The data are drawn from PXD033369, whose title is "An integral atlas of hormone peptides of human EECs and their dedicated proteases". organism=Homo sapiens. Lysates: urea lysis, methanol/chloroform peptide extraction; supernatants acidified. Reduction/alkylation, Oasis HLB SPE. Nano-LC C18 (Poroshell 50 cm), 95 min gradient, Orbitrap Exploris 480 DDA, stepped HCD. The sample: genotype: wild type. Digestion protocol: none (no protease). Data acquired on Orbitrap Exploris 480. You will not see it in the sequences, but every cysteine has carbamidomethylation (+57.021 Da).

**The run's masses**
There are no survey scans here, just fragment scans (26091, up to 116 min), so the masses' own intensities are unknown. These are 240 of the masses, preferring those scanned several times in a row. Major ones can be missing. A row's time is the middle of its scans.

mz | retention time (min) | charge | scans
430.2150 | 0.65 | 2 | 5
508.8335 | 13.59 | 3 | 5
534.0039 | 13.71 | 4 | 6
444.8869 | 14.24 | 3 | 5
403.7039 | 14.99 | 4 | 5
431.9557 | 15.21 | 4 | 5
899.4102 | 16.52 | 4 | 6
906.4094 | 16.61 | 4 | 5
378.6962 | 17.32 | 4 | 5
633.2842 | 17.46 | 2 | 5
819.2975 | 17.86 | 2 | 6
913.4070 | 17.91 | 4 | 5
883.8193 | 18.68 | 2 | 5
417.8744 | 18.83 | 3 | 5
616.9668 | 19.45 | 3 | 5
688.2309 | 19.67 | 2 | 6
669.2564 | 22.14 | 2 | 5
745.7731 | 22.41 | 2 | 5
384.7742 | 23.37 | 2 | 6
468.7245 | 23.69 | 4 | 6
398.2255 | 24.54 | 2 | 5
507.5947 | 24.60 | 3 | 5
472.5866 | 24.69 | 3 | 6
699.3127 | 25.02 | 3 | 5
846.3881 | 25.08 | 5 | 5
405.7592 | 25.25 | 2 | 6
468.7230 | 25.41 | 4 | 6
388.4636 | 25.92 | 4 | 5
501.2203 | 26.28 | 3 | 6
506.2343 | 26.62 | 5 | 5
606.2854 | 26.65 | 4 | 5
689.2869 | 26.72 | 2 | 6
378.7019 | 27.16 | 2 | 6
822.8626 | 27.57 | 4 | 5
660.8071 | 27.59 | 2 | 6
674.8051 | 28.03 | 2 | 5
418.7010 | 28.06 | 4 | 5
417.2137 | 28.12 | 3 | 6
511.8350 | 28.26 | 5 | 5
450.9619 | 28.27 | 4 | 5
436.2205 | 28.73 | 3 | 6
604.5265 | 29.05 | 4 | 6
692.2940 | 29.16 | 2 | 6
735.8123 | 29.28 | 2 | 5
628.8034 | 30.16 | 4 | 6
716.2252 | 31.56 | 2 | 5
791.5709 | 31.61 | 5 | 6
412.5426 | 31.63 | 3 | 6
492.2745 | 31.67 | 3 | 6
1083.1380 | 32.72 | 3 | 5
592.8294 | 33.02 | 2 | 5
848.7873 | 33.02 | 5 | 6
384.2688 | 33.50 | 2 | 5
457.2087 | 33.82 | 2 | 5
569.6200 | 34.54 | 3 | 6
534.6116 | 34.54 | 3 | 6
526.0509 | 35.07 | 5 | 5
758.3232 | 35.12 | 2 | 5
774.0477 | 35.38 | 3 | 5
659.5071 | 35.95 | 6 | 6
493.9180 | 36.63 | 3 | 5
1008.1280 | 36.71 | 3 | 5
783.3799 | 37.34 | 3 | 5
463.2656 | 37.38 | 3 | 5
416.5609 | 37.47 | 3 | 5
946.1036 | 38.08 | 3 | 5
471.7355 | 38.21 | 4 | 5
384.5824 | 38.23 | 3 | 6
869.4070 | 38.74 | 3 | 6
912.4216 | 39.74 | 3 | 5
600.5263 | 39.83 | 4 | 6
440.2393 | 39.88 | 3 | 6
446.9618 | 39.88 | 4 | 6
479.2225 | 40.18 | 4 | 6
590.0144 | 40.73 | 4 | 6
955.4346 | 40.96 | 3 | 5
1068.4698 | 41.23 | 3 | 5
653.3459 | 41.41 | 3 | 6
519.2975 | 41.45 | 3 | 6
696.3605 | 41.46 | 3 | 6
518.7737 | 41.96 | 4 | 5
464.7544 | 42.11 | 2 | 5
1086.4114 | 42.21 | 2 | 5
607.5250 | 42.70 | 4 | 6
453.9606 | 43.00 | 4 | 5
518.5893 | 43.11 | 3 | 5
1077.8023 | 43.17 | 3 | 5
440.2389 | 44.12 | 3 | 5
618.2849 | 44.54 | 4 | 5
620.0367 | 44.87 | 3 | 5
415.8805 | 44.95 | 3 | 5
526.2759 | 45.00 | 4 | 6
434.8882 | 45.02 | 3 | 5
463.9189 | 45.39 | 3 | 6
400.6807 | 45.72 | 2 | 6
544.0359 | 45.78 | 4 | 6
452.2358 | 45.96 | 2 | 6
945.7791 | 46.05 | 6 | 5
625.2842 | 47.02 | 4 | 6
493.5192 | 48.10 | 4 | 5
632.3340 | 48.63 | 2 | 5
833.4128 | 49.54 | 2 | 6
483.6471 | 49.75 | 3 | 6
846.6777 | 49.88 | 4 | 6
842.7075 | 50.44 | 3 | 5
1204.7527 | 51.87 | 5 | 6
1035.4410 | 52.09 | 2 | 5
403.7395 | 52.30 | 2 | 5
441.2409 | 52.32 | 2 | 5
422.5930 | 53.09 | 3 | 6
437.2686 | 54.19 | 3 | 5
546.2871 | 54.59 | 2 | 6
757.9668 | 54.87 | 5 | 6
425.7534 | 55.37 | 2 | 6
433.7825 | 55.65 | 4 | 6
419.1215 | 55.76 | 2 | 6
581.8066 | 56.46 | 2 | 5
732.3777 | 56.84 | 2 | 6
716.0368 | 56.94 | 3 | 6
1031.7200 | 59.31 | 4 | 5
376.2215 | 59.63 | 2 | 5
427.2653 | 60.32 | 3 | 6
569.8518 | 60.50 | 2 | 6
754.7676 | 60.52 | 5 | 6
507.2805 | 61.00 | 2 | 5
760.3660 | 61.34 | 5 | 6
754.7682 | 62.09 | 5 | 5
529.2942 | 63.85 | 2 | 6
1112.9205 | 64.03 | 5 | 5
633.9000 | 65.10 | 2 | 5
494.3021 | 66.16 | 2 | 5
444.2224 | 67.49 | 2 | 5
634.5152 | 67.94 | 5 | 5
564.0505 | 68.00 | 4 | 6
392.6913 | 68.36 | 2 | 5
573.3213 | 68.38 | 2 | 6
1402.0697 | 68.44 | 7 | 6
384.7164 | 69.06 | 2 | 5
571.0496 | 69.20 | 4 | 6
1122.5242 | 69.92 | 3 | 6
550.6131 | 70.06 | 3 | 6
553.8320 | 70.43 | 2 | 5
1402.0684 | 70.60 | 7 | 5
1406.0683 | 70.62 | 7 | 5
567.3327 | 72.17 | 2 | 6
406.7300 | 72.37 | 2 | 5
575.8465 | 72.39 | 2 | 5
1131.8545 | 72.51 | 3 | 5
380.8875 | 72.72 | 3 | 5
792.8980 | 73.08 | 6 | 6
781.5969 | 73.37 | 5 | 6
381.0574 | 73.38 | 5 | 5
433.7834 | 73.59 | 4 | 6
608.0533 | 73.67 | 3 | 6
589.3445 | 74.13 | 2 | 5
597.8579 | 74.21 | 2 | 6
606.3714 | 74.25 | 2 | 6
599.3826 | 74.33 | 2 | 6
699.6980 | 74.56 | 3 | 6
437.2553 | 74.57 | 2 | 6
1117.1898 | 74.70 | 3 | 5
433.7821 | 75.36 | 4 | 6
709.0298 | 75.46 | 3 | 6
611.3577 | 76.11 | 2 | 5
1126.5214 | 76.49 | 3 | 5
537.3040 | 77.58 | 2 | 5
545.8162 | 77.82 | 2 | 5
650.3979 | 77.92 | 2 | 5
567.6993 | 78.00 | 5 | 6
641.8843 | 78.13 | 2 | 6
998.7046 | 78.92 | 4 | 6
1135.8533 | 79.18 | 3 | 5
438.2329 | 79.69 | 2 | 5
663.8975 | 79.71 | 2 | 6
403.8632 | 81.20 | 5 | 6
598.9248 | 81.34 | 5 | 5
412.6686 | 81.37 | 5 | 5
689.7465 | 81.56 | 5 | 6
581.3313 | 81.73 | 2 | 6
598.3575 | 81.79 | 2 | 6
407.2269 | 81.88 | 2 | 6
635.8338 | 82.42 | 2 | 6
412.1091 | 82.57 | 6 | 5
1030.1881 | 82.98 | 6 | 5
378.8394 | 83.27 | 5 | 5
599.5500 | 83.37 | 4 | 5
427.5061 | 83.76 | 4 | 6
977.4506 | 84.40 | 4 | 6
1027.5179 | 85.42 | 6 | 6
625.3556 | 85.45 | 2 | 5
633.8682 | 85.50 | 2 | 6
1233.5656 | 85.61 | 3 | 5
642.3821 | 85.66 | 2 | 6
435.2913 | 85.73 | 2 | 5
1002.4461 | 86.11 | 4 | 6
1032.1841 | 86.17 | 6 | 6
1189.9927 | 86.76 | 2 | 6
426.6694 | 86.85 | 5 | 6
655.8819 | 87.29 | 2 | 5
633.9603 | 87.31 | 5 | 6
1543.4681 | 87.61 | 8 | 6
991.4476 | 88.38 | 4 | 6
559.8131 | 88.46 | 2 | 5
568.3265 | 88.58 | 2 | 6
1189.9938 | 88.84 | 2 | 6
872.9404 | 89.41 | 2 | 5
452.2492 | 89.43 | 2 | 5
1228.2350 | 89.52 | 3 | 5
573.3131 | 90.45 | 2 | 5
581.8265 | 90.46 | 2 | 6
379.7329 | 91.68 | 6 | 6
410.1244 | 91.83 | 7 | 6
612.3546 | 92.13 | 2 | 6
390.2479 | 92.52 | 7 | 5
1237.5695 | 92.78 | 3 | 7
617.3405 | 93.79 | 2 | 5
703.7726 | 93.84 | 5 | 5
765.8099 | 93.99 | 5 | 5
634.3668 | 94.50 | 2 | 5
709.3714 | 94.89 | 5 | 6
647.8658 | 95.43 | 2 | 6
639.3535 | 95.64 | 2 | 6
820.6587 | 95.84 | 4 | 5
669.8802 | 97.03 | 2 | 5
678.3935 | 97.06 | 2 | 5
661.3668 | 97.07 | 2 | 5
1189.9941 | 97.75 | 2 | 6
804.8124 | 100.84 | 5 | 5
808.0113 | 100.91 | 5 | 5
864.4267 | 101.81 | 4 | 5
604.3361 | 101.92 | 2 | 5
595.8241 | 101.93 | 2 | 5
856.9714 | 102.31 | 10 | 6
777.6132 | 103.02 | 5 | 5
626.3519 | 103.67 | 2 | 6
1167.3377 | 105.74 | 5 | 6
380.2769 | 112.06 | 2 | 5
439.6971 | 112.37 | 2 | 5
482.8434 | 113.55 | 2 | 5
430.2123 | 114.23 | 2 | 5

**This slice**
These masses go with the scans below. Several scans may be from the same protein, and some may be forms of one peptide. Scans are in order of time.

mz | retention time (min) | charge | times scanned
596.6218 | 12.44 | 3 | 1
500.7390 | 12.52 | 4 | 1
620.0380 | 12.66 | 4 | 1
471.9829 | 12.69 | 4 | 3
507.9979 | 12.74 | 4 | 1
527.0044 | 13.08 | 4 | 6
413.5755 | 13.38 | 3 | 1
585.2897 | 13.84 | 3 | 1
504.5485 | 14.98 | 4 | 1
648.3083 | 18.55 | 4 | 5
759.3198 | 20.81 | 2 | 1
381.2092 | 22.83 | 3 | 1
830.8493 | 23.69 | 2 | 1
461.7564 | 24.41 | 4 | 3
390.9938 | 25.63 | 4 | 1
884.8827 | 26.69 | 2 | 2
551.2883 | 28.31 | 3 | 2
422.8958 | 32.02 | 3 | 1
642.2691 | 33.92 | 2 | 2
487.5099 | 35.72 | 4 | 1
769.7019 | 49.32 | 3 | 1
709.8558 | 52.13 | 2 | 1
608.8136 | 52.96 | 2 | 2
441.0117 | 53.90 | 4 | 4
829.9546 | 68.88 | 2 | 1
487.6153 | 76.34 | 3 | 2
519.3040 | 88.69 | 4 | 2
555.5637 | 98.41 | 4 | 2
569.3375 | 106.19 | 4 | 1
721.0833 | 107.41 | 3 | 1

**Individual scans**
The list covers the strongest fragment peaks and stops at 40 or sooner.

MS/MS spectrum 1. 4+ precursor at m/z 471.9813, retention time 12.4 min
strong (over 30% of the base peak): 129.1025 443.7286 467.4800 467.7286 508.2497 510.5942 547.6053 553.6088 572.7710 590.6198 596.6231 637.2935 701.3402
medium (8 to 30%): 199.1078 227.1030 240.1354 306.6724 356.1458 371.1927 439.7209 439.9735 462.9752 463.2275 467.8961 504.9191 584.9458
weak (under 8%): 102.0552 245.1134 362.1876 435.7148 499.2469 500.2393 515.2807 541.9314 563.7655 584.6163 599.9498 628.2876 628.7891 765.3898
Sequences that fit:
1. PEEKKEEEGSANRRPE	high, 99%
Source protein: Chromogranin-A (CHGA, P10645)
Labelled peaks: 596.62 = y15 3+ | 637.29 = y11 2+ | 547.61 = b14 3+ | 572.77 = y10 2+ | 553.61 = y14 3+ | 467.73 = p-NH3 4+ | 701.34 = y12 2+ | 508.25 = y9 2+ | 467.48 = p-H2O 4+ | 443.73 = y8 2+ | 510.59 = y13 3+ | 199.11 = a2 | 227.10 = b2 | 306.67 = b5 2+ | 467.90 = y12 3+ | 371.19 = b6 2+ | 356.15 = b3 | 765.39 = y13 2+ | 628.79 = y11-H2O 2+ 13C | 435.71 = b7 2+ | 628.29 = y11-H2O 2+ | 563.77 = y10-H2O 2+ | 245.11 = y2 | 362.19 = b6-H2O 2+ | 499.25 = y9-H2O 2+ | 102.06 = imm(E) | 500.24 = b8 2+ | 515.28 = internal EEKK

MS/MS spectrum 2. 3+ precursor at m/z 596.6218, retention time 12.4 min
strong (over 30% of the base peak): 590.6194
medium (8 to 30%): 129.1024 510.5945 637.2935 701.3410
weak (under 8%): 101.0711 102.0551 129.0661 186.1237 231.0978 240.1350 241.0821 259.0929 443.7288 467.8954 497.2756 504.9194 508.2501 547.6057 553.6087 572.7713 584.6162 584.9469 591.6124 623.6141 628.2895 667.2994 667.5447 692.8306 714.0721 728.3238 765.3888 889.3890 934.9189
Compared with scan 1, this peptide measures about 97.05 Da lighter. The peaks in common include that scan's y9 2+, y10 2+, y11 2+, y12 2+, y12 3+, y13 2+, y13 3+ and y14 3+. Moved by the same mass: scan 1's b3 to 259.09 (b2 here).
Sequences that fit:
1. EEKKEEEGSANRRPE	fairly high, 90%
Source protein: Chromogranin-A (CHGA, P10645)
Labelled peaks: 590.62 = p-H2O 3+ | 701.34 = y12 2+ | 637.29 = y11 2+ | 510.59 = y13 3+ | 765.39 = y13 2+ | 443.73 = y8 2+ | 553.61 = y14 3+ | 572.77 = y10 2+ | 508.25 = y9 2+ | 231.10 = a2 | 102.06 = a1 | 259.09 = b2 | 628.29 = y11-H2O 2+ | 241.08 = b2-H2O | 692.83 = y12-NH3 2+ | 497.28 = b4-H2O | 467.90 = y12 3+

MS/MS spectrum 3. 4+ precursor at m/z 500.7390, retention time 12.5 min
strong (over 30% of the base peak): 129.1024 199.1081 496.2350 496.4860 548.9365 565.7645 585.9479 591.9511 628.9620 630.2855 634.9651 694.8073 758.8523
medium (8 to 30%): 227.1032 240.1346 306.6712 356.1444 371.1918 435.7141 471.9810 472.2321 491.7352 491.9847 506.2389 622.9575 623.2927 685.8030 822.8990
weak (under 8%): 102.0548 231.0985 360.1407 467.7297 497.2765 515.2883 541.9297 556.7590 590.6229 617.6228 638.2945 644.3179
Compared with scan 1, the neutral mass is about 115.03 Da heavier. Recurring here: scan 1's b2, b3, b5 2+, b6 2+ and b7 2+. Moved by the same mass, divided by the ion's charge: scan 1's y2 to 360.14 (y3 here), y9 2+ to 565.76 (y10 2+ here), y10 2+ to 630.29 (y11 2+ here), y11 2+ to 694.81 (y12 2+ here), y12 2+ to 758.85 (y13 2+ here).
Sequences that fit:
1. PEEKKEEEGSANRRPED	high, 99%
Source protein: Chromogranin-A (CHGA, P10645)
Labelled peaks: 634.97 = y16 3+ | 694.81 = y12 2+ | 630.29 = y11 2+ | 496.49 = p-NH3 4+ | 591.95 = y15 3+ | 758.85 = y13 2+ | 496.24 = p-H2O 4+ | 565.76 = y10 2+ | 199.11 = a2 | 548.94 = y14 3+ | 227.10 = b2 | 306.67 = b5 2+ | 506.24 = y13 3+ | 371.19 = b6 2+ | 435.71 = b7 2+ | 356.14 = b3 | 822.90 = y14 2+ | 685.80 = y12-H2O 2+ | 102.05 = imm(E) | 556.76 = y10-H2O 2+ | 360.14 = y3

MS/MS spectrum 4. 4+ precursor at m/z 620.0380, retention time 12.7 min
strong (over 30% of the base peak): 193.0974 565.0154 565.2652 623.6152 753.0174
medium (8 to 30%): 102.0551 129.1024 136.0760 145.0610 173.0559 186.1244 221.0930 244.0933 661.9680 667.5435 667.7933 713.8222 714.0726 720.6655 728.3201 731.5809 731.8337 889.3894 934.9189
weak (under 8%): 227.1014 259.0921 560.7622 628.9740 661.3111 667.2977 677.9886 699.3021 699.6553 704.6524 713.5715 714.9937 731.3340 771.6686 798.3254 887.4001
Sequences that fit:
1. GYPEEKKEEEGSANRRPEDQE	low, 60%
Source protein: Chromogranin-A (CHGA, P10645), if the peptide is right
Labelled peaks: 565.27 = y19 4+ 13C | 753.02 = y19 3+ | 565.02 = y19 4+ | 193.10 = a2 | 136.08 = imm(Y) | 102.06 = imm(E) | 720.67 = y18 3+ | 221.09 = b2 | 887.40 = y15 2+ | 259.09 = y2-NH3

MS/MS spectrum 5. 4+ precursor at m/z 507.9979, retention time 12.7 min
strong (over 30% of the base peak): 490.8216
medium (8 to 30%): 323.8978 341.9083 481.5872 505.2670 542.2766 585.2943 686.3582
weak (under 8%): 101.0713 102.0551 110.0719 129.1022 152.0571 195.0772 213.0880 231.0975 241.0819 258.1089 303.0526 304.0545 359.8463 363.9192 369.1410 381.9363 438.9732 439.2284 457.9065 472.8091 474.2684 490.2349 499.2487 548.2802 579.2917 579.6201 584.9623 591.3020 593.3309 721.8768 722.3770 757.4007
Sequences that fit:
1. EEQEAAGEGRNQQKLRGE	fairly high, 90%
Source protein: Golgi membrane protein 1 (GOLM1, Q8NBJ4)
Labelled peaks: 505.27 = y14 3+ | 481.59 = y13 3+ | 686.36 = y12 2+ | 241.08 = b2-H2O | 457.91 = y12 3+ | 548.28 = y15 3+ | 101.07 = imm(Q) | 721.88 = y13 2+ | 722.38 = y13 2+ 13C | 102.06 = a1 | 369.14 = b3-H2O | 757.40 = y14 2+ | 231.10 = a2 | 593.33 = y10 2+ | 474.27 = y4 | 258.11 = internal AGE

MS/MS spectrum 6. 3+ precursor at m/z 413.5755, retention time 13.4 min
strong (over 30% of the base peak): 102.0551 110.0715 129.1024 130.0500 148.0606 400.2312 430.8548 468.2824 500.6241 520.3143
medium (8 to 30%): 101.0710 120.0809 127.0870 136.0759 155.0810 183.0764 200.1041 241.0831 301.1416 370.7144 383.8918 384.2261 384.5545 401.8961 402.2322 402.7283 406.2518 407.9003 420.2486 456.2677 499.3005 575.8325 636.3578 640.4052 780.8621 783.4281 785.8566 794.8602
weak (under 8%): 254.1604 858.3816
Sequences that fit:
1. AQKKFHVPRQ	high, 99%
Source protein: Epidermal growth factor receptor kinase substrate 8 (EPS8, Q12929)
Labelled peaks: 110.07 = imm(H) | 400.23 = y3 | 520.31 = y8 2+ | 130.05 = y1-NH3 | 120.08 = imm(F) | 499.30 = y4 | 420.25 = b7 2+ | 183.08 = b2-NH3 | 456.27 = y7 2+ | 200.10 = b2 | 636.36 = y5 | 370.71 = b6 2+ | 407.90 = p-NH3 3+ | 101.07 = imm(Q) | 783.43 = y6 | 575.83 = y9-NH3 2+ | 254.16 = internal PR

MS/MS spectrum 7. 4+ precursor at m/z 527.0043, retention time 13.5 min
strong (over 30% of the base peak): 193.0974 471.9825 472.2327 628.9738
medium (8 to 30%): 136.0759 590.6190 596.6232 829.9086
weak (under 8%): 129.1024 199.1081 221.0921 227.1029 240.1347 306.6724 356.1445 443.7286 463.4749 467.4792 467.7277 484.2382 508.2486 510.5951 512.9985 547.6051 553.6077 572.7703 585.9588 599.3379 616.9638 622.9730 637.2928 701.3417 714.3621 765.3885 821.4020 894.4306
Compared with scan 1, this peptide measures about 220.09 Da heavier. The peaks in common include that scan's y9 2+, y10 2+, y11 2+, y12 2+, y13 2+, y13 3+, y14 3+ and y15 3+.
Sequences that fit:
1. GYPEEKKEEEGSANRRPE	high, 99%
Source protein: Chromogranin-A (CHGA, P10645)
Labelled peaks: 628.97 = y16 3+ | 471.98 = y16 4+ | 472.23 = b8-H2O 2+ | 193.10 = a2 | 136.08 = imm(Y) | 596.62 = y15 3+ | 829.91 = y14 2+ | 701.34 = y12 2+ | 637.29 = y11 2+ | 221.09 = b2 | 227.10 = y2-H2O | 553.61 = y14 3+ | 765.39 = y13 2+ | 894.43 = y15 2+ | 572.77 = y10 2+ | 508.25 = y9 2+ | 443.73 = y8 2+ | 356.14 = internal PEE | 510.60 = y13 3+ | 821.40 = y14-NH3 2+ | 484.24 = internal PEEK

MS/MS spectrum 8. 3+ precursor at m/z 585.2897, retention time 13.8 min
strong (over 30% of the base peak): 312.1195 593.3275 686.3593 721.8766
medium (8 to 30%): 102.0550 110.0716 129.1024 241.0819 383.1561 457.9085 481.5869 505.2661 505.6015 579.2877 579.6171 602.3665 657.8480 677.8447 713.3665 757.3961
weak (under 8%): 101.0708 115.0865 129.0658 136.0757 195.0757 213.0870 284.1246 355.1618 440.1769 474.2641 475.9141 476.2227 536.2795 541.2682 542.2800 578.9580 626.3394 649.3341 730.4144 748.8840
Compared with scan 5, the neutral mass is about 275.12 Da lighter. Recurring here: scan 5's y4, y10 2+, y12 2+, y13 2+, y13 3+, y14 2+ and y14 3+.
Sequences that fit:
1. (pyro)-QEAAGEGRNQQKLRGE	high, 99%
Source protein: Golgi membrane protein 1 (GOLM1, Q8NBJ4)
Labelled peaks: 686.36 = y12 2+ | 721.88 = y13 2+ | 312.12 = b3 | 593.33 = y10 2+ | 677.84 = y12-NH3 2+ | 481.59 = y13 3+ | 579.62 = p-NH3 3+ | 657.85 = y11 2+ | 757.40 = y14 2+ | 505.60 = y14 3+ 13C | 505.27 = y14 3+ | 383.16 = b4 | 241.08 = b2 | 579.29 = p-H2O 3+ | 602.37 = y5 | 713.37 = y13-NH3 2+ | 102.06 = imm(E) | 284.12 = a3 | 474.26 = y4 | 355.16 = a4 | 440.18 = b5 | 101.07 = imm(Q) | 649.33 = y11-NH3 2+ | 129.07 = internal AG | 730.41 = y6 | 213.09 = a2 | 748.88 = y14-NH3 2+

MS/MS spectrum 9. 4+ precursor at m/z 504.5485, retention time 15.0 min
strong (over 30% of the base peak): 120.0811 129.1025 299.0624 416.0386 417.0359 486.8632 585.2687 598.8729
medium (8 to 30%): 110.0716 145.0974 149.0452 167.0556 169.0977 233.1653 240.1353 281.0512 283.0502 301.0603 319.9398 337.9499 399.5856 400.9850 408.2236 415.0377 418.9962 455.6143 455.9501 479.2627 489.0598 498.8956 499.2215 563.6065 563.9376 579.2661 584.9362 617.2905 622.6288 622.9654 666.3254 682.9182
Sequences that fit:
1. TAPAAPAAPAPAEKTPVKKKA	low, 60%
Source protein: Histone H1.4 (H1-4, P10412), if the peptide is right
Labelled peaks: 598.87 = y11 2+ | 682.92 = y13 2+ | 145.10 = a2 | 455.95 = y13 3+ 13C | 455.61 = y13 3+ | 399.59 = y11 3+

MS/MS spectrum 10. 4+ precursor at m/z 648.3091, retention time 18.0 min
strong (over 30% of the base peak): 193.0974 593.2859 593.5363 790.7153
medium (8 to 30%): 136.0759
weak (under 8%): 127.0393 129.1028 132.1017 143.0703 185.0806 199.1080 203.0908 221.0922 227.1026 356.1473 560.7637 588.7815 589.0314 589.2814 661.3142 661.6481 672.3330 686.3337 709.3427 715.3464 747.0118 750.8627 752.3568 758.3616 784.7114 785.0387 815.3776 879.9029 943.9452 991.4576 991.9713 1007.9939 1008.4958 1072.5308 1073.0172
Compared with scan 7, the neutral mass is about 485.22 Da heavier. The peaks in common include that scan's b2. Moved by the same mass, divided by the ion's charge: scan 7's y8 2+ to 686.33 (y12 2+ here), y9 2+ to 750.86 (y13 2+ here), y10 2+ to 815.38 (y14 2+ here), y11 2+ to 879.90 (y15 2+ here), y12 2+ to 943.95 (y16 2+ here).
Sequences that fit:
1. GYPEEKKEEEGSANRRPEDQEL	fairly high, 90%
Source protein: Chromogranin-A (CHGA, P10645)
Labelled peaks: 593.54 = y20 4+ 13C | 790.72 = y20 3+ | 593.29 = y20 4+ | 193.10 = a2 | 136.08 = imm(Y) | 758.36 = y19 3+ | 221.09 = b2 | 943.95 = y16 2+ | 715.35 = y18 3+ | 879.90 = y15 2+ | 227.10 = internal PE | 1008.50 = y17 2+ 13C | 686.33 = y12 2+ | 750.86 = y13 2+ | 815.38 = y14 2+ | 356.15 = internal PEE | 199.11 = internal PE-CO | 672.33 = y17 3+ | 132.10 = y1 | 1007.99 = y17 2+

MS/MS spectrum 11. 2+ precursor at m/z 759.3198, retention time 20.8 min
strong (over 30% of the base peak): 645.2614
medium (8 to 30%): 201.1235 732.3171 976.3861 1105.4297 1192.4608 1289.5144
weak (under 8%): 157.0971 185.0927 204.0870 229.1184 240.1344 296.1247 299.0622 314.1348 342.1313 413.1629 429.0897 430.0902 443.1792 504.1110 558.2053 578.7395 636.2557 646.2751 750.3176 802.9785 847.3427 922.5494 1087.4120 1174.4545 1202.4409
Sequences that fit:
1. DLPSEEDSPREED	high, 99%
Source protein: Carbonic anhydrase 9 (CA9, Q16790)
Labelled peaks: 645.26 = y11 2+ | 1192.46 = y10 | 201.12 = a2 | 1289.51 = y11 | 732.32 = y6 | 976.39 = y8 | 1105.43 = y9 | 847.34 = y7 | 636.26 = y11-H2O 2+ | 558.21 = internal PSEED | 185.09 = internal PS | 296.12 = internal PSE-H2O | 229.12 = b2 | 314.13 = internal PSE | 443.18 = internal PSEE | 157.10 = internal PS-CO | 1174.45 = y10-H2O | 750.32 = p-H2O 2+ | 1087.41 = y9-H2O

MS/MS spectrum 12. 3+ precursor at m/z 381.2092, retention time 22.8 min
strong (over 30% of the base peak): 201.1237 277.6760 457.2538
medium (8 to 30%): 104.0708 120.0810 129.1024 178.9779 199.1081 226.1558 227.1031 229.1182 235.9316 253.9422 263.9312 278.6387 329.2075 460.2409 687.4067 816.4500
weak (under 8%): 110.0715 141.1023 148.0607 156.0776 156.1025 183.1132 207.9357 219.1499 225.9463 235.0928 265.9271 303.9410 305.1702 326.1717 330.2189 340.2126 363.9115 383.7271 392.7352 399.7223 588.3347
Sequences that fit:
1. DLPEVKPKSE	high, 99%
Source protein: Carbonic anhydrase 9 (CA9, Q16790)
Labelled peaks: 201.12 = a2 | 457.25 = y8 2+ | 227.10 = internal PE | 460.24 = y4 | 687.41 = y6 | 199.11 = internal PE-CO | 816.45 = y7 | 226.16 = internal KP | 229.12 = b2 | 588.33 = y5 | 235.09 = y2 | 326.17 = b3 | 399.72 = y7-H2O 2+ | 305.17 = y8 3+ | 148.06 = y1

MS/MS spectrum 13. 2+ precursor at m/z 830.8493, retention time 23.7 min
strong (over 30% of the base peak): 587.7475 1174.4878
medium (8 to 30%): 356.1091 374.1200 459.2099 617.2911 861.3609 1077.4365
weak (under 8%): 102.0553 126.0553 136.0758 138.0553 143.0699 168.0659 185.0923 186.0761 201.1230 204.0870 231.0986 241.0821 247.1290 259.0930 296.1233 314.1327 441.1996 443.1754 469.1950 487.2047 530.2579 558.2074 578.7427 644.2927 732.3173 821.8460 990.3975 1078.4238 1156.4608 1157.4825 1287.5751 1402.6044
Sequences that fit:
1. EEDLPSEEDSPREE	high, 99%
Source protein: Carbonic anhydrase 9 (CA9, Q16790)
Labelled peaks: 1174.49 = y10 | 587.75 = y10 2+ | 374.12 = b3 | 356.11 = b3-H2O | 1077.44 = y9 | 617.29 = y5 | 861.36 = y7 | 459.21 = a4 | 241.08 = b2-H2O | 732.32 = y6 | 530.26 = y4 | 487.20 = b4 | 990.40 = y8 | 259.09 = b2 | 1402.60 = y12 | 644.29 = y11 2+ | 578.74 = y10-H2O 2+ | 469.20 = b4-H2O | 558.21 = internal PSEED | 1287.58 = y11 | 102.06 = a1 | 231.10 = a2 | 821.85 = p-H2O 2+ | 443.18 = internal PSEE | 185.09 = internal PS | 296.12 = internal PSE-H2O | 314.13 = internal PSE

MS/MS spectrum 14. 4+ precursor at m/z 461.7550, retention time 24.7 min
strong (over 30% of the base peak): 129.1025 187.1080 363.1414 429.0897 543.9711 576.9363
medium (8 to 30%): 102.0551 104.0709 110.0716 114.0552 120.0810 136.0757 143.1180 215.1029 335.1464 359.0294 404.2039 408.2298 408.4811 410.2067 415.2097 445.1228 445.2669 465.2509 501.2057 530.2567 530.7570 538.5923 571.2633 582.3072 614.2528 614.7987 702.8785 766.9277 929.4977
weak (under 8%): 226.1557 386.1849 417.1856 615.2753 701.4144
Sequences that fit:
1. DVPKLQPHPGLEKKEE	fairly high, 90%
Source protein: Malectin (MLEC, Q14165)
Labelled peaks: 543.97 = y14 3+ | 187.11 = a2 | 465.25 = y8 2+ | 408.23 = y14 4+ | 408.48 = y14 4+ 13C | 702.88 = y12 2+ | 582.31 = y10 2+ | 110.07 = imm(H) | 929.50 = y8 | 215.10 = b2 | 102.06 = imm(E) | 766.93 = y13 2+ | 701.41 = internal PKLQPH

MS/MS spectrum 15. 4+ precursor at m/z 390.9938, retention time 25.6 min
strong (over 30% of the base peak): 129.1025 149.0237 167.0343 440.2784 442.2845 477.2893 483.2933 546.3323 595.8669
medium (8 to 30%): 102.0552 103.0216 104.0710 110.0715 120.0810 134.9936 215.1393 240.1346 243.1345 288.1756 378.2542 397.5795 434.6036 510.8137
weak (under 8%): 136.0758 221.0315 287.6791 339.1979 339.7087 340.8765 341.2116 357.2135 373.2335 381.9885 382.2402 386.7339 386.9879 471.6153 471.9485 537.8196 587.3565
Sequences that fit:
1. LEKVAHQLQALRR-(amid)	high, 99%
Source protein: Chromogranin-A (CHGA, P10645)
Labelled peaks: 546.33 = y9 2+ | 595.87 = y10 2+ | 440.28 = y11 3+ | 442.28 = y7 2+ | 483.29 = y12 3+ | 510.81 = y8 2+ | 215.14 = a2 | 378.25 = y6 2+ | 397.58 = y10 3+ | 102.06 = imm(E) | 243.13 = b2 | 110.07 = imm(H) | 341.21 = y8 3+ 13C | 340.88 = y8 3+ | 537.82 = y9-NH3 2+ | 587.36 = y10-NH3 2+ | 357.21 = internal EKV | 386.99 = p-NH3 4+ 13C | 386.73 = p-NH3 4+

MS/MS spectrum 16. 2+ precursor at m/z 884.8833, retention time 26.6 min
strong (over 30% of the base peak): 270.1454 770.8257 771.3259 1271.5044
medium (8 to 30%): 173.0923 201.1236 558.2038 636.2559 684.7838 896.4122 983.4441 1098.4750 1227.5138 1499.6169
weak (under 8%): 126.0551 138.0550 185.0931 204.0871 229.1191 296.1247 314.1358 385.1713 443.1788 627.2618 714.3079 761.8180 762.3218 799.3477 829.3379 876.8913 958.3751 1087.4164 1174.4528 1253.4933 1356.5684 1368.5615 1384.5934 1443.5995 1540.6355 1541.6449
Against scan 11, the neutral mass is about 251.13 Da heavier. Shared peaks include that scan's b2. Moved by the same mass: that scan's y6 to 983.44 (y9 here), y7 to 1098.48 (y10 here), y8 to 1227.51 (y11 here), y9 to 1356.57 (y12 here), y10 to 1443.60 (y13 here).
Sequences that fit:
1. DLPSEEDSPREEDPPG	high, 99%
Source protein: Carbonic anhydrase 9 (CA9, Q16790)
Labelled peaks: 270.15 = y3 | 771.33 = y14 2+ 13C | 770.83 = y14 2+ | 173.09 = y2 | 1499.62 = b13 | 201.12 = a2 | 896.41 = y8 | 983.44 = y9 | 1098.48 = y10 | 1227.51 = y11 | 558.20 = internal PSEED | 296.12 = internal PSE-H2O | 443.18 = internal PSEE | 185.09 = internal PS | 1443.60 = y13 | 762.32 = y14-H2O 2+ 13C | 1384.59 = b12 | 229.12 = b2 | 1541.64 = y14 13C | 1356.57 = y12 | 761.82 = y14-H2O 2+ | 314.14 = internal PSE | 1540.64 = y14 | 385.17 = y4

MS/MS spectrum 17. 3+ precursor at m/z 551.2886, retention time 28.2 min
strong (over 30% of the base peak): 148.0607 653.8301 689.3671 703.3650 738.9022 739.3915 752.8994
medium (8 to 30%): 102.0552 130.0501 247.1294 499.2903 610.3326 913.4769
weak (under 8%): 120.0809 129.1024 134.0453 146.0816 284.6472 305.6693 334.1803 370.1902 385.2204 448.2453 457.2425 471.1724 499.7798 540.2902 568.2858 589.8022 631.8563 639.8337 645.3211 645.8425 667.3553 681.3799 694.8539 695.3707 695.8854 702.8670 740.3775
Sequences that fit:
1. DRLPQEPGREQVVE	high, 99%
Source protein: Golgi membrane protein 1 (GOLM1, Q8NBJ4)
Labelled peaks: 703.37 = b12 2+ | 653.83 = b11 2+ | 148.06 = y1 | 752.90 = b13 2+ | 247.13 = y2 | 130.05 = y1-H2O | 102.06 = imm(E) | 913.48 = y8 | 610.33 = b5 | 385.22 = b3 | 370.19 = b6 2+ | 568.29 = internal PGREQ | 457.24 = y8 2+ | 667.36 = internal PGREQV | 589.80 = b10 2+ | 694.85 = b12-NH3 2+ | 305.67 = b5 2+ | 645.32 = b11-NH3 2+

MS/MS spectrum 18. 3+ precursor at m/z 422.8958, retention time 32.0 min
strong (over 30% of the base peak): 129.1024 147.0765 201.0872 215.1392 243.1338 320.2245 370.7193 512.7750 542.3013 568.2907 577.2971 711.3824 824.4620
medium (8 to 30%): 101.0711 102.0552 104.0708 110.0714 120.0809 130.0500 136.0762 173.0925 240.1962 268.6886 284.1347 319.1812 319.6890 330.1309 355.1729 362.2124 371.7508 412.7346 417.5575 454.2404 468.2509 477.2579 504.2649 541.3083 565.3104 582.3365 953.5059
Sequences that fit:
1. IEAELEKVAHQ	high, 99%
Source protein: Chromogranin-A (CHGA, P10645)
Labelled peaks: 577.30 = y10 2+ | 512.78 = y9 2+ | 215.14 = a2 | 568.29 = y10-H2O 2+ | 147.08 = y1 | 243.13 = b2 | 711.38 = y6 | 201.09 = internal EA | 824.46 = y7 | 110.07 = imm(H) | 102.06 = imm(E) | 582.34 = y5 | 130.05 = y1-NH3 | 173.09 = internal EA-CO | 284.13 = y2 | 412.73 = y7 2+ | 504.26 = y9-NH3 2+ | 355.17 = y3 | 477.26 = y8 2+ | 468.25 = y8-H2O 2+ | 454.24 = y4 | 953.51 = y8 | 330.13 = internal EAE | 101.07 = imm(Q) | 565.31 = y5-NH3

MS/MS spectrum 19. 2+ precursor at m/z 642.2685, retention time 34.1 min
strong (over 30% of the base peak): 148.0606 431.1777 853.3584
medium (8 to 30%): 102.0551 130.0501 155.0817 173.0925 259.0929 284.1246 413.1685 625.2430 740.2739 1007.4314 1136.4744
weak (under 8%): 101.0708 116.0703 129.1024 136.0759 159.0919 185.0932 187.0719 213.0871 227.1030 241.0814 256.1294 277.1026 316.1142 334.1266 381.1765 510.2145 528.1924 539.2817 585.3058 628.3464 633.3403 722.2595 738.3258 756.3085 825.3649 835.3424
Sequences that fit:
1. DPPGEEDLPGEE	high, 99%
Source protein: Carbonic anhydrase 9 (CA9, Q16790)
Labelled peaks: 853.36 = b8 | 431.18 = y4 | 148.06 = y1 | 284.12 = internal PGE | 102.06 = imm(E) | 259.09 = y2-H2O | 413.17 = y4-H2O | 740.27 = b7 | 1007.43 = b10 | 155.08 = internal PG | 1136.47 = b11 | 625.24 = b6 | 130.05 = y1-H2O | 528.19 = internal PGEED | 825.36 = a8 | 185.09 = a2 | 213.09 = b2 | 277.10 = y2 | 187.07 = internal GE | 381.18 = internal PPGE | 835.34 = b8-H2O | 722.26 = b7-H2O | 334.13 = y3 | 316.11 = y3-H2O

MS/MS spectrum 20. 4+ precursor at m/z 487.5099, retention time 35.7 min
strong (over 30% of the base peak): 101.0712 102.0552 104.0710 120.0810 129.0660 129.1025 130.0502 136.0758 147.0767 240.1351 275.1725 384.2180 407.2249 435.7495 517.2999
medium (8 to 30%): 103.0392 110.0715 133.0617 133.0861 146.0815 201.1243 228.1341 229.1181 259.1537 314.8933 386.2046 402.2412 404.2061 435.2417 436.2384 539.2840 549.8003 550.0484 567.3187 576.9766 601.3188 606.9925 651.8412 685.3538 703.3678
Sequences that fit:
1. GAVELKKNEFQGELEKQ	fairly high, 90%
Source protein: Golgi membrane protein 1 (GOLM1, Q8NBJ4)
Labelled peaks: 101.07 = a2 | 102.06 = imm(E) | 120.08 = imm(F) | 517.30 = y4 | 147.08 = y1 | 275.17 = y2 | 130.05 = y1-NH3 | 129.07 = b2 | 549.80 = b10-H2O 2+ | 606.99 = y15 3+ | 259.15 = y4 2+ | 703.37 = y6 | 685.35 = y6-H2O | 228.13 = b3 | 386.20 = y3-H2O

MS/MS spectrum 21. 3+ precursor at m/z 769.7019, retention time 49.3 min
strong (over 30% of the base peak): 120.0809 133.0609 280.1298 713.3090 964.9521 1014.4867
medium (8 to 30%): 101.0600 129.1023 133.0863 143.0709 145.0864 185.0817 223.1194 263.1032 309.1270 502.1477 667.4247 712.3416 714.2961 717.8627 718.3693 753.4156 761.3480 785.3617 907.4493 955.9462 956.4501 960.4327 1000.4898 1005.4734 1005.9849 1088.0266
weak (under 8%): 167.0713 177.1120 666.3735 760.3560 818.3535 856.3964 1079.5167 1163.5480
Sequences that fit:
1. ESETDKQAALAGNDRNIDVFN	fairly high, 90%
Source protein: Golgi membrane protein 1 (GOLM1, Q8NBJ4)
Labelled peaks: 120.08 = imm(F) | 133.06 = y1 | 964.95 = b18 2+ | 1014.49 = b19 2+ | 280.13 = y2 | 956.45 = b18-H2O 2+ 13C | 1088.03 = b20 2+ | 263.10 = y2-NH3 | 955.95 = b18-H2O 2+ | 1005.47 = b19-H2O 2+ | 785.36 = b15-NH3 2+ | 960.43 = b9 | 1163.55 = y10 | 818.35 = b7 | 1079.52 = b20-NH3 2+

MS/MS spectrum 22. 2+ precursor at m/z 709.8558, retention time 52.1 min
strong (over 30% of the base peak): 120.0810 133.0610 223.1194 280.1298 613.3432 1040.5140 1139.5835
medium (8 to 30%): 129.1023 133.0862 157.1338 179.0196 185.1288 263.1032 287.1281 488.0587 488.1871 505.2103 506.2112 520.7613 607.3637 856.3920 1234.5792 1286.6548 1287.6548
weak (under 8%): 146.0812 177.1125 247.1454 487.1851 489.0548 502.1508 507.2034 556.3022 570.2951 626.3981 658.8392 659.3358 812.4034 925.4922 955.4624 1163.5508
Against scan 21, this peptide measures about 888.39 Da lighter. Recurring here: scan 21's y1, y2 and y10. Moved by the same mass, divided by the ion's charge: scan 21's b18 2+ to 520.76 (b10 2+ here), b19 2+ to 570.30 (b11 2+ here).
Sequences that fit:
1. ALAGNDRNIDVFN	high, 99%
Source protein: Golgi membrane protein 1 (GOLM1, Q8NBJ4)
Labelled peaks: 120.08 = imm(F) | 1040.51 = b10 | 1139.58 = b11 | 280.13 = y2 | 133.06 = y1 | 157.13 = a2 | 185.13 = b2 | 520.76 = b10 2+ | 263.10 = y2-NH3 | 1287.65 = b12 13C | 1286.65 = b12 | 1234.58 = y11 | 925.49 = b9 | 570.30 = b11 2+ | 1163.55 = y10 | 247.15 = internal VF | 812.40 = b8

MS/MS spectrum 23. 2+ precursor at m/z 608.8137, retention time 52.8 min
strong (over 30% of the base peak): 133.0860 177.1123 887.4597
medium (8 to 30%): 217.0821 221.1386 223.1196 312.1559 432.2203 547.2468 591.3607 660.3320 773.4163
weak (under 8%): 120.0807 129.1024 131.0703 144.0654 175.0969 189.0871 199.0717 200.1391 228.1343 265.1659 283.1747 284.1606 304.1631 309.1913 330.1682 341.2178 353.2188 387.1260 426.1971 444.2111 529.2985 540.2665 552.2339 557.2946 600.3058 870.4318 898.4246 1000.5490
Sequences that fit:
1. DTINLLDQRE	high, 99%
Source protein: Golgi membrane protein 1 (GOLM1, Q8NBJ4)
Labelled peaks: 887.46 = y7 | 660.33 = y5 | 547.25 = y4 | 432.22 = y3 | 773.42 = y6 | 217.08 = b2 | 312.16 = b3-H2O | 228.13 = internal IN | 444.21 = b4 | 557.29 = b5 | 189.09 = a2 | 1000.55 = y8 | 870.43 = y7-NH3 | 200.14 = internal IN-CO | 199.07 = b2-H2O | 330.17 = b3 | 341.22 = internal INL | 426.20 = b4-H2O | 600.31 = p-NH3 2+ | 529.30 = a5 | 304.16 = y2 | 540.27 = b5-NH3

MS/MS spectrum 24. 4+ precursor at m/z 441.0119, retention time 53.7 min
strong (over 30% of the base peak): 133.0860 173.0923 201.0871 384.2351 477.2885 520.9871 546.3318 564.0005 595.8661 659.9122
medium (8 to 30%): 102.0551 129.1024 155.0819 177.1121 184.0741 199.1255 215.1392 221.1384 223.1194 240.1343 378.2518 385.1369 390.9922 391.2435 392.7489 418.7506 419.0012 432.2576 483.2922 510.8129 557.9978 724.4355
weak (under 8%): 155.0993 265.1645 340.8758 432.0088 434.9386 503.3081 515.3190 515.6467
Relative to scan 15, this peptide measures about 200.07 Da heavier. Shared peaks include scan 15's y6 2+, y8 2+, y8 3+, y9 2+, y10 2+ and y12 3+.
Sequences that fit:
1. AELEKVAHQLQALRR-(amid)	high, 99%
Source protein: Chromogranin-A (CHGA, P10645)
Labelled peaks: 520.99 = y13 3+ | 173.09 = a2 | 595.87 = y10 2+ | 546.33 = y9 2+ | 201.09 = b2 | 659.91 = y11 2+ | 564.00 = y14 3+ | 483.29 = y12 3+ | 510.81 = y8 2+ | 724.44 = y12 2+ | 102.06 = imm(E) | 390.99 = y13 4+ | 391.24 = y13 4+ 13C | 378.25 = y6 2+ | 340.88 = y8 3+

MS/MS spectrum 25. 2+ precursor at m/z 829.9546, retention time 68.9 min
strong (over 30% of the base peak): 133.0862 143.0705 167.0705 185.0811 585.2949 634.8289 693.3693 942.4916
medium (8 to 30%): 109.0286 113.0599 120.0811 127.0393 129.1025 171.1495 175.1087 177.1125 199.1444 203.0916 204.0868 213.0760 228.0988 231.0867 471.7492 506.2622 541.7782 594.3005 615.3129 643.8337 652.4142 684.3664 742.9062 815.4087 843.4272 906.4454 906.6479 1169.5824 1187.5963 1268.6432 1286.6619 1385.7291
Sequences that fit:
1. DSGKQVDLVSASVVVVG	fairly high, 90%
Source protein: Nectin-4 (NECTIN4, Q96NY8)
Labelled peaks: 634.83 = b13-H2O 2+ | 585.29 = b12-H2O 2+ | 693.37 = b14 2+ | 942.49 = b9 | 1169.58 = b12-H2O | 594.30 = b12 2+ | 643.83 = b13 2+ | 541.78 = b11-H2O 2+ | 199.14 = internal VV | 843.43 = b8 | 1286.66 = b13 | 1385.73 = b14 | 471.75 = b9 2+ | 742.91 = b15 2+ | 175.11 = y2 | 171.15 = internal VV-CO | 1187.60 = b12 | 684.37 = b14-H2O 2+ | 1268.64 = b13-H2O | 506.26 = b10-H2O 2+ | 615.31 = b6

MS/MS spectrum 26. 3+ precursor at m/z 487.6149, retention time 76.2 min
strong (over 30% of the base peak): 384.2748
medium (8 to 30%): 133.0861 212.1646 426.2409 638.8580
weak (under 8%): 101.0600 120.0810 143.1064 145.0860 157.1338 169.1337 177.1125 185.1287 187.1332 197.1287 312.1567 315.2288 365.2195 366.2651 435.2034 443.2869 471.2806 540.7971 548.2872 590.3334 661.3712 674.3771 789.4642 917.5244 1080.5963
Sequences that fit:
1. LAPVYQKLLERM	high, 99%
Source protein: Transforming growth factor-beta-induced protein ig-h3 (TGFBI, Q15582)
Labelled peaks: 426.24 = y10 3+ | 638.86 = y10 2+ | 157.13 = a2 | 540.80 = y8 2+ | 185.13 = b2 | 548.29 = y4 | 661.37 = y5 | 1080.60 = y8 | 590.33 = y9 2+ | 789.46 = y6 | 674.38 = y11 2+ | 917.52 = y7 | 435.20 = y3

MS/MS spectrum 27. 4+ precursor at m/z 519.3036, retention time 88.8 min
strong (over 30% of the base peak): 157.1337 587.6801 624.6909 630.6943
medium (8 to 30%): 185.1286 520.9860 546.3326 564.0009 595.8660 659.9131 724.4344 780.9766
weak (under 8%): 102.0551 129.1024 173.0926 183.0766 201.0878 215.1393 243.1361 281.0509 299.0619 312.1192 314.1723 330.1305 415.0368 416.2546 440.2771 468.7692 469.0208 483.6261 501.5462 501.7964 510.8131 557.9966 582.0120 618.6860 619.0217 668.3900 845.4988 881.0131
Compared with scan 24, this peptide measures about 313.17 Da heavier. Recurring here: scan 24's y8 2+, y9 2+, y10 2+, y11 2+, y12 2+, y13 3+ and y14 3+. Shifted by that mass, divided by the ion's charge: that scan's y12 3+ to 587.68 (y15 3+ here).
Sequences that fit:
1. AIEAELEKVAHQLQALRR-(amid)	high, 99%
Source protein: Chromogranin-A (CHGA, P10645)
Labelled peaks: 630.69 = y16 3+ | 157.13 = a2 | 587.68 = y15 3+ | 724.43 = y12 2+ | 185.13 = b2 | 564.00 = y14 3+ | 659.91 = y11 2+ | 595.87 = y10 2+ | 780.98 = y13 2+ | 546.33 = y9 2+ | 520.99 = y13 3+ | 845.50 = y14 2+ | 668.39 = y17 3+ | 501.80 = y17 4+ 13C | 201.09 = internal EA | 330.13 = internal EAE | 510.81 = y8 2+ | 501.55 = y17 4+ | 173.09 = internal EA-CO | 102.06 = imm(E) | 314.17 = b3 | 183.08 = internal EA-H2O | 215.14 = internal IE-CO | 243.14 = internal IE | 881.01 = y15 2+ | 440.28 = y11 3+ | 312.12 = internal EAE-H2O

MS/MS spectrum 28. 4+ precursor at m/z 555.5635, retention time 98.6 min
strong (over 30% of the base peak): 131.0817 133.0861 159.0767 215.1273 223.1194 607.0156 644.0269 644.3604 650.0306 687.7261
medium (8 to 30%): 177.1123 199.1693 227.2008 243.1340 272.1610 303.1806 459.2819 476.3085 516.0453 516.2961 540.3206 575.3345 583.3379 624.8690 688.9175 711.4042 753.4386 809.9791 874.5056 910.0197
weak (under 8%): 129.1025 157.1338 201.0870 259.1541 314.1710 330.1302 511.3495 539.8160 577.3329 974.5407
Sequences that fit:
1. SAIEAELEKVAHQLQALRRG	high, 99%
Source protein: Chromogranin-A (CHGA, P10645)
Labelled peaks: 650.03 = y17 3+ | 687.73 = y18 3+ | 607.02 = y16 3+ | 131.08 = a2 | 159.08 = b2 | 753.44 = y13 2+ | 516.30 = y18 4+ 13C | 809.98 = y14 2+ | 910.02 = y16 2+ | 688.92 = y12 2+ | 516.05 = y18 4+ | 624.87 = y11 2+ | 540.32 = y14 3+ | 243.13 = internal IE | 583.34 = y15 3+ | 575.33 = y10 2+ | 874.51 = y15 2+ | 272.16 = b3 | 711.40 = y19 3+ | 974.54 = y17 2+ | 539.82 = y9 2+ | 201.09 = internal EA | 314.17 = internal AIE | 330.13 = internal EAE

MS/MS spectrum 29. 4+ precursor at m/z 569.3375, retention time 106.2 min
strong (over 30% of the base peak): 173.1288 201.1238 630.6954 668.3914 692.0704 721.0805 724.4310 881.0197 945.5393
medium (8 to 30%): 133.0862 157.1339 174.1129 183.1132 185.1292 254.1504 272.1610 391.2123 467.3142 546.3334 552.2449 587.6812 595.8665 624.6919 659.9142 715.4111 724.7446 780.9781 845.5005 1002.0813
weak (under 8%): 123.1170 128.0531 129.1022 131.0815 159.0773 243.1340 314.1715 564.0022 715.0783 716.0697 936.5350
Relative to scan 27, this peptide measures about 200.14 Da heavier. Recurring here: scan 27's y12 2+, y13 2+, y14 2+, y14 3+, y15 2+, y15 3+, y16 3+ and y17 3+.
Sequences that fit:
1. LSAIEAELEKVAHQLQALRR-(amid)	high, 99%
Source protein: Chromogranin-A (CHGA, P10645)
Labelled peaks: 721.08 = y19 3+ | 692.07 = y18 3+ | 630.70 = y16 3+ | 945.54 = y16 2+ | 668.39 = y17 3+ | 881.02 = y15 2+ | 173.13 = a2 | 724.43 = y12 2+ | 201.12 = b2 | 780.98 = y13 2+ | 845.50 = y14 2+ | 587.68 = y15 3+ | 157.13 = internal AI-CO | 254.15 = b3-H2O | 659.91 = y11 2+ | 183.11 = b2-H2O | 595.87 = y10 2+ | 272.16 = b3 | 185.13 = internal AI | 546.33 = y9 2+ | 1002.08 = y17 2+ | 564.00 = y14 3+ | 243.13 = internal IE | 314.17 = internal AIE | 131.08 = internal SA-CO | 936.54 = y16-H2O 2+ | 159.08 = internal SA

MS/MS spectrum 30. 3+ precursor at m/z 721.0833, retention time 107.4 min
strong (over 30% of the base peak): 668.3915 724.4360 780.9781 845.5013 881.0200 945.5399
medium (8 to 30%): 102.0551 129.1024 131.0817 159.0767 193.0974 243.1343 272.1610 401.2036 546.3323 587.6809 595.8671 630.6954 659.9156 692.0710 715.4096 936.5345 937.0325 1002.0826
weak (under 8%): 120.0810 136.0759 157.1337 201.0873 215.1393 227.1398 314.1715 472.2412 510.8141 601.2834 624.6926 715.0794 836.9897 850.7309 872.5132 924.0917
Compared with scan 27, this peptide measures about 87.04 Da heavier. Recurring here: scan 27's y10 2+, y11 2+, y12 2+, y13 2+, y14 2+, y15 2+, y16 3+ and y17 3+.
Sequences that fit:
1. SAIEAELEKVAHQLQALRR-(amid)	high, 99%
Source protein: Chromogranin-A (CHGA, P10645)
Labelled peaks: 945.54 = y16 2+ | 881.02 = y15 2+ | 845.50 = y14 2+ | 780.98 = y13 2+ | 668.39 = y17 3+ | 724.44 = y12 2+ | 1002.08 = y17 2+ | 630.70 = y16 3+ | 131.08 = a2 | 659.92 = y11 2+ | 937.03 = y16-NH3 2+ | 272.16 = b3 | 159.08 = b2 | 936.53 = y16-H2O 2+ | 715.41 = p-NH3 3+ | 243.13 = internal IE | 595.87 = y10 2+ | 102.06 = imm(E) | 401.20 = b4 | 546.33 = y9 2+ | 692.07 = y18 3+ | 872.51 = y15-NH3 2+ | 715.08 = p-H2O 3+ | 215.14 = internal IE-CO | 836.99 = y14-NH3 2+ | 314.17 = internal AIE | 601.28 = b6 | 472.24 = b5 | 201.09 = internal EA | 510.81 = y8 2+

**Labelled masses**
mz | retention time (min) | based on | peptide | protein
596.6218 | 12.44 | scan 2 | EEKKEEEGSANRRPE | CHGA
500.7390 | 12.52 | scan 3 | PEEKKEEEGSANRRPED | CHGA
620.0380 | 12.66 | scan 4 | GYPEEKKEEEGSANRRPEDQE (uncertain) | CHGA, if the peptide is right
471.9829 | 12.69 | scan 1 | PEEKKEEEGSANRRPE | CHGA
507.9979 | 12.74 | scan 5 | EEQEAAGEGRNQQKLRGE | GOLM1
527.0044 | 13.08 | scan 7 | GYPEEKKEEEGSANRRPE | CHGA
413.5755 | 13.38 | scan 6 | AQKKFHVPRQ | EPS8
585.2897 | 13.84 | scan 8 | (pyro)-QEAAGEGRNQQKLRGE | GOLM1
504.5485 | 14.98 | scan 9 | TAPAAPAAPAPAEKTPVKKKA (uncertain) | H1-4, if the peptide is right
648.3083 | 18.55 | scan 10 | GYPEEKKEEEGSANRRPEDQEL | CHGA
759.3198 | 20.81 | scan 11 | DLPSEEDSPREED | CA9
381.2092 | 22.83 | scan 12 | DLPEVKPKSE | CA9
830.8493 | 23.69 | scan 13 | EEDLPSEEDSPREE | CA9
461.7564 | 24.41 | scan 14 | DVPKLQPHPGLEKKEE | MLEC
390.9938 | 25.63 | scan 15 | LEKVAHQLQALRR-(amid) | CHGA
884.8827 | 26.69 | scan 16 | DLPSEEDSPREEDPPG | CA9
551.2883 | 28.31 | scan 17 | DRLPQEPGREQVVE | GOLM1
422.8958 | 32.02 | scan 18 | IEAELEKVAHQ | CHGA
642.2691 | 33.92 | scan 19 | DPPGEEDLPGEE | CA9
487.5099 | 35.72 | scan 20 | GAVELKKNEFQGELEKQ | GOLM1
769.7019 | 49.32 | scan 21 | ESETDKQAALAGNDRNIDVFN | GOLM1
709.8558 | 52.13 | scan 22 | ALAGNDRNIDVFN | GOLM1
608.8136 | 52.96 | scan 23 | DTINLLDQRE | GOLM1
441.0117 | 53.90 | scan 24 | AELEKVAHQLQALRR-(amid) | CHGA
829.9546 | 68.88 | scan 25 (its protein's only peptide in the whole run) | DSGKQVDLVSASVVVVG | NECTIN4 (rests on one peptide)
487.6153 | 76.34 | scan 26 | LAPVYQKLLERM | TGFBI
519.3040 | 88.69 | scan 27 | AIEAELEKVAHQLQALRR-(amid) | CHGA
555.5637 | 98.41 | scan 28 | SAIEAELEKVAHQLQALRRG | CHGA
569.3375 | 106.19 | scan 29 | LSAIEAELEKVAHQLQALRR-(amid) | CHGA
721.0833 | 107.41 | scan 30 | SAIEAELEKVAHQLQALRR-(amid) | CHGA

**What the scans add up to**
- Scans 1, 2, 3, 7, 10, 15, 18, 24, 27, 28, 29 and 30: 12 peptides of Chromogranin-A (CHGA, P10645). These scans cover residues 413-434 and 437-457 of its 457 residues. Scan 4 may belong here too.
- Scans 5, 8, 17, 20, 21, 22 and 23: 7 peptides of Golgi membrane protein 1 (GOLM1, Q8NBJ4). These scans cover residues 61-77, 268-281, 331-348, 359-379 and 386-395 of its 401 residues.
- Scans 11, 12, 13, 16 and 19: 5 peptides of Carbonic anhydrase 9 (CA9, Q16790). These scans cover residues 62-87 and 94-103 of its 459 residues.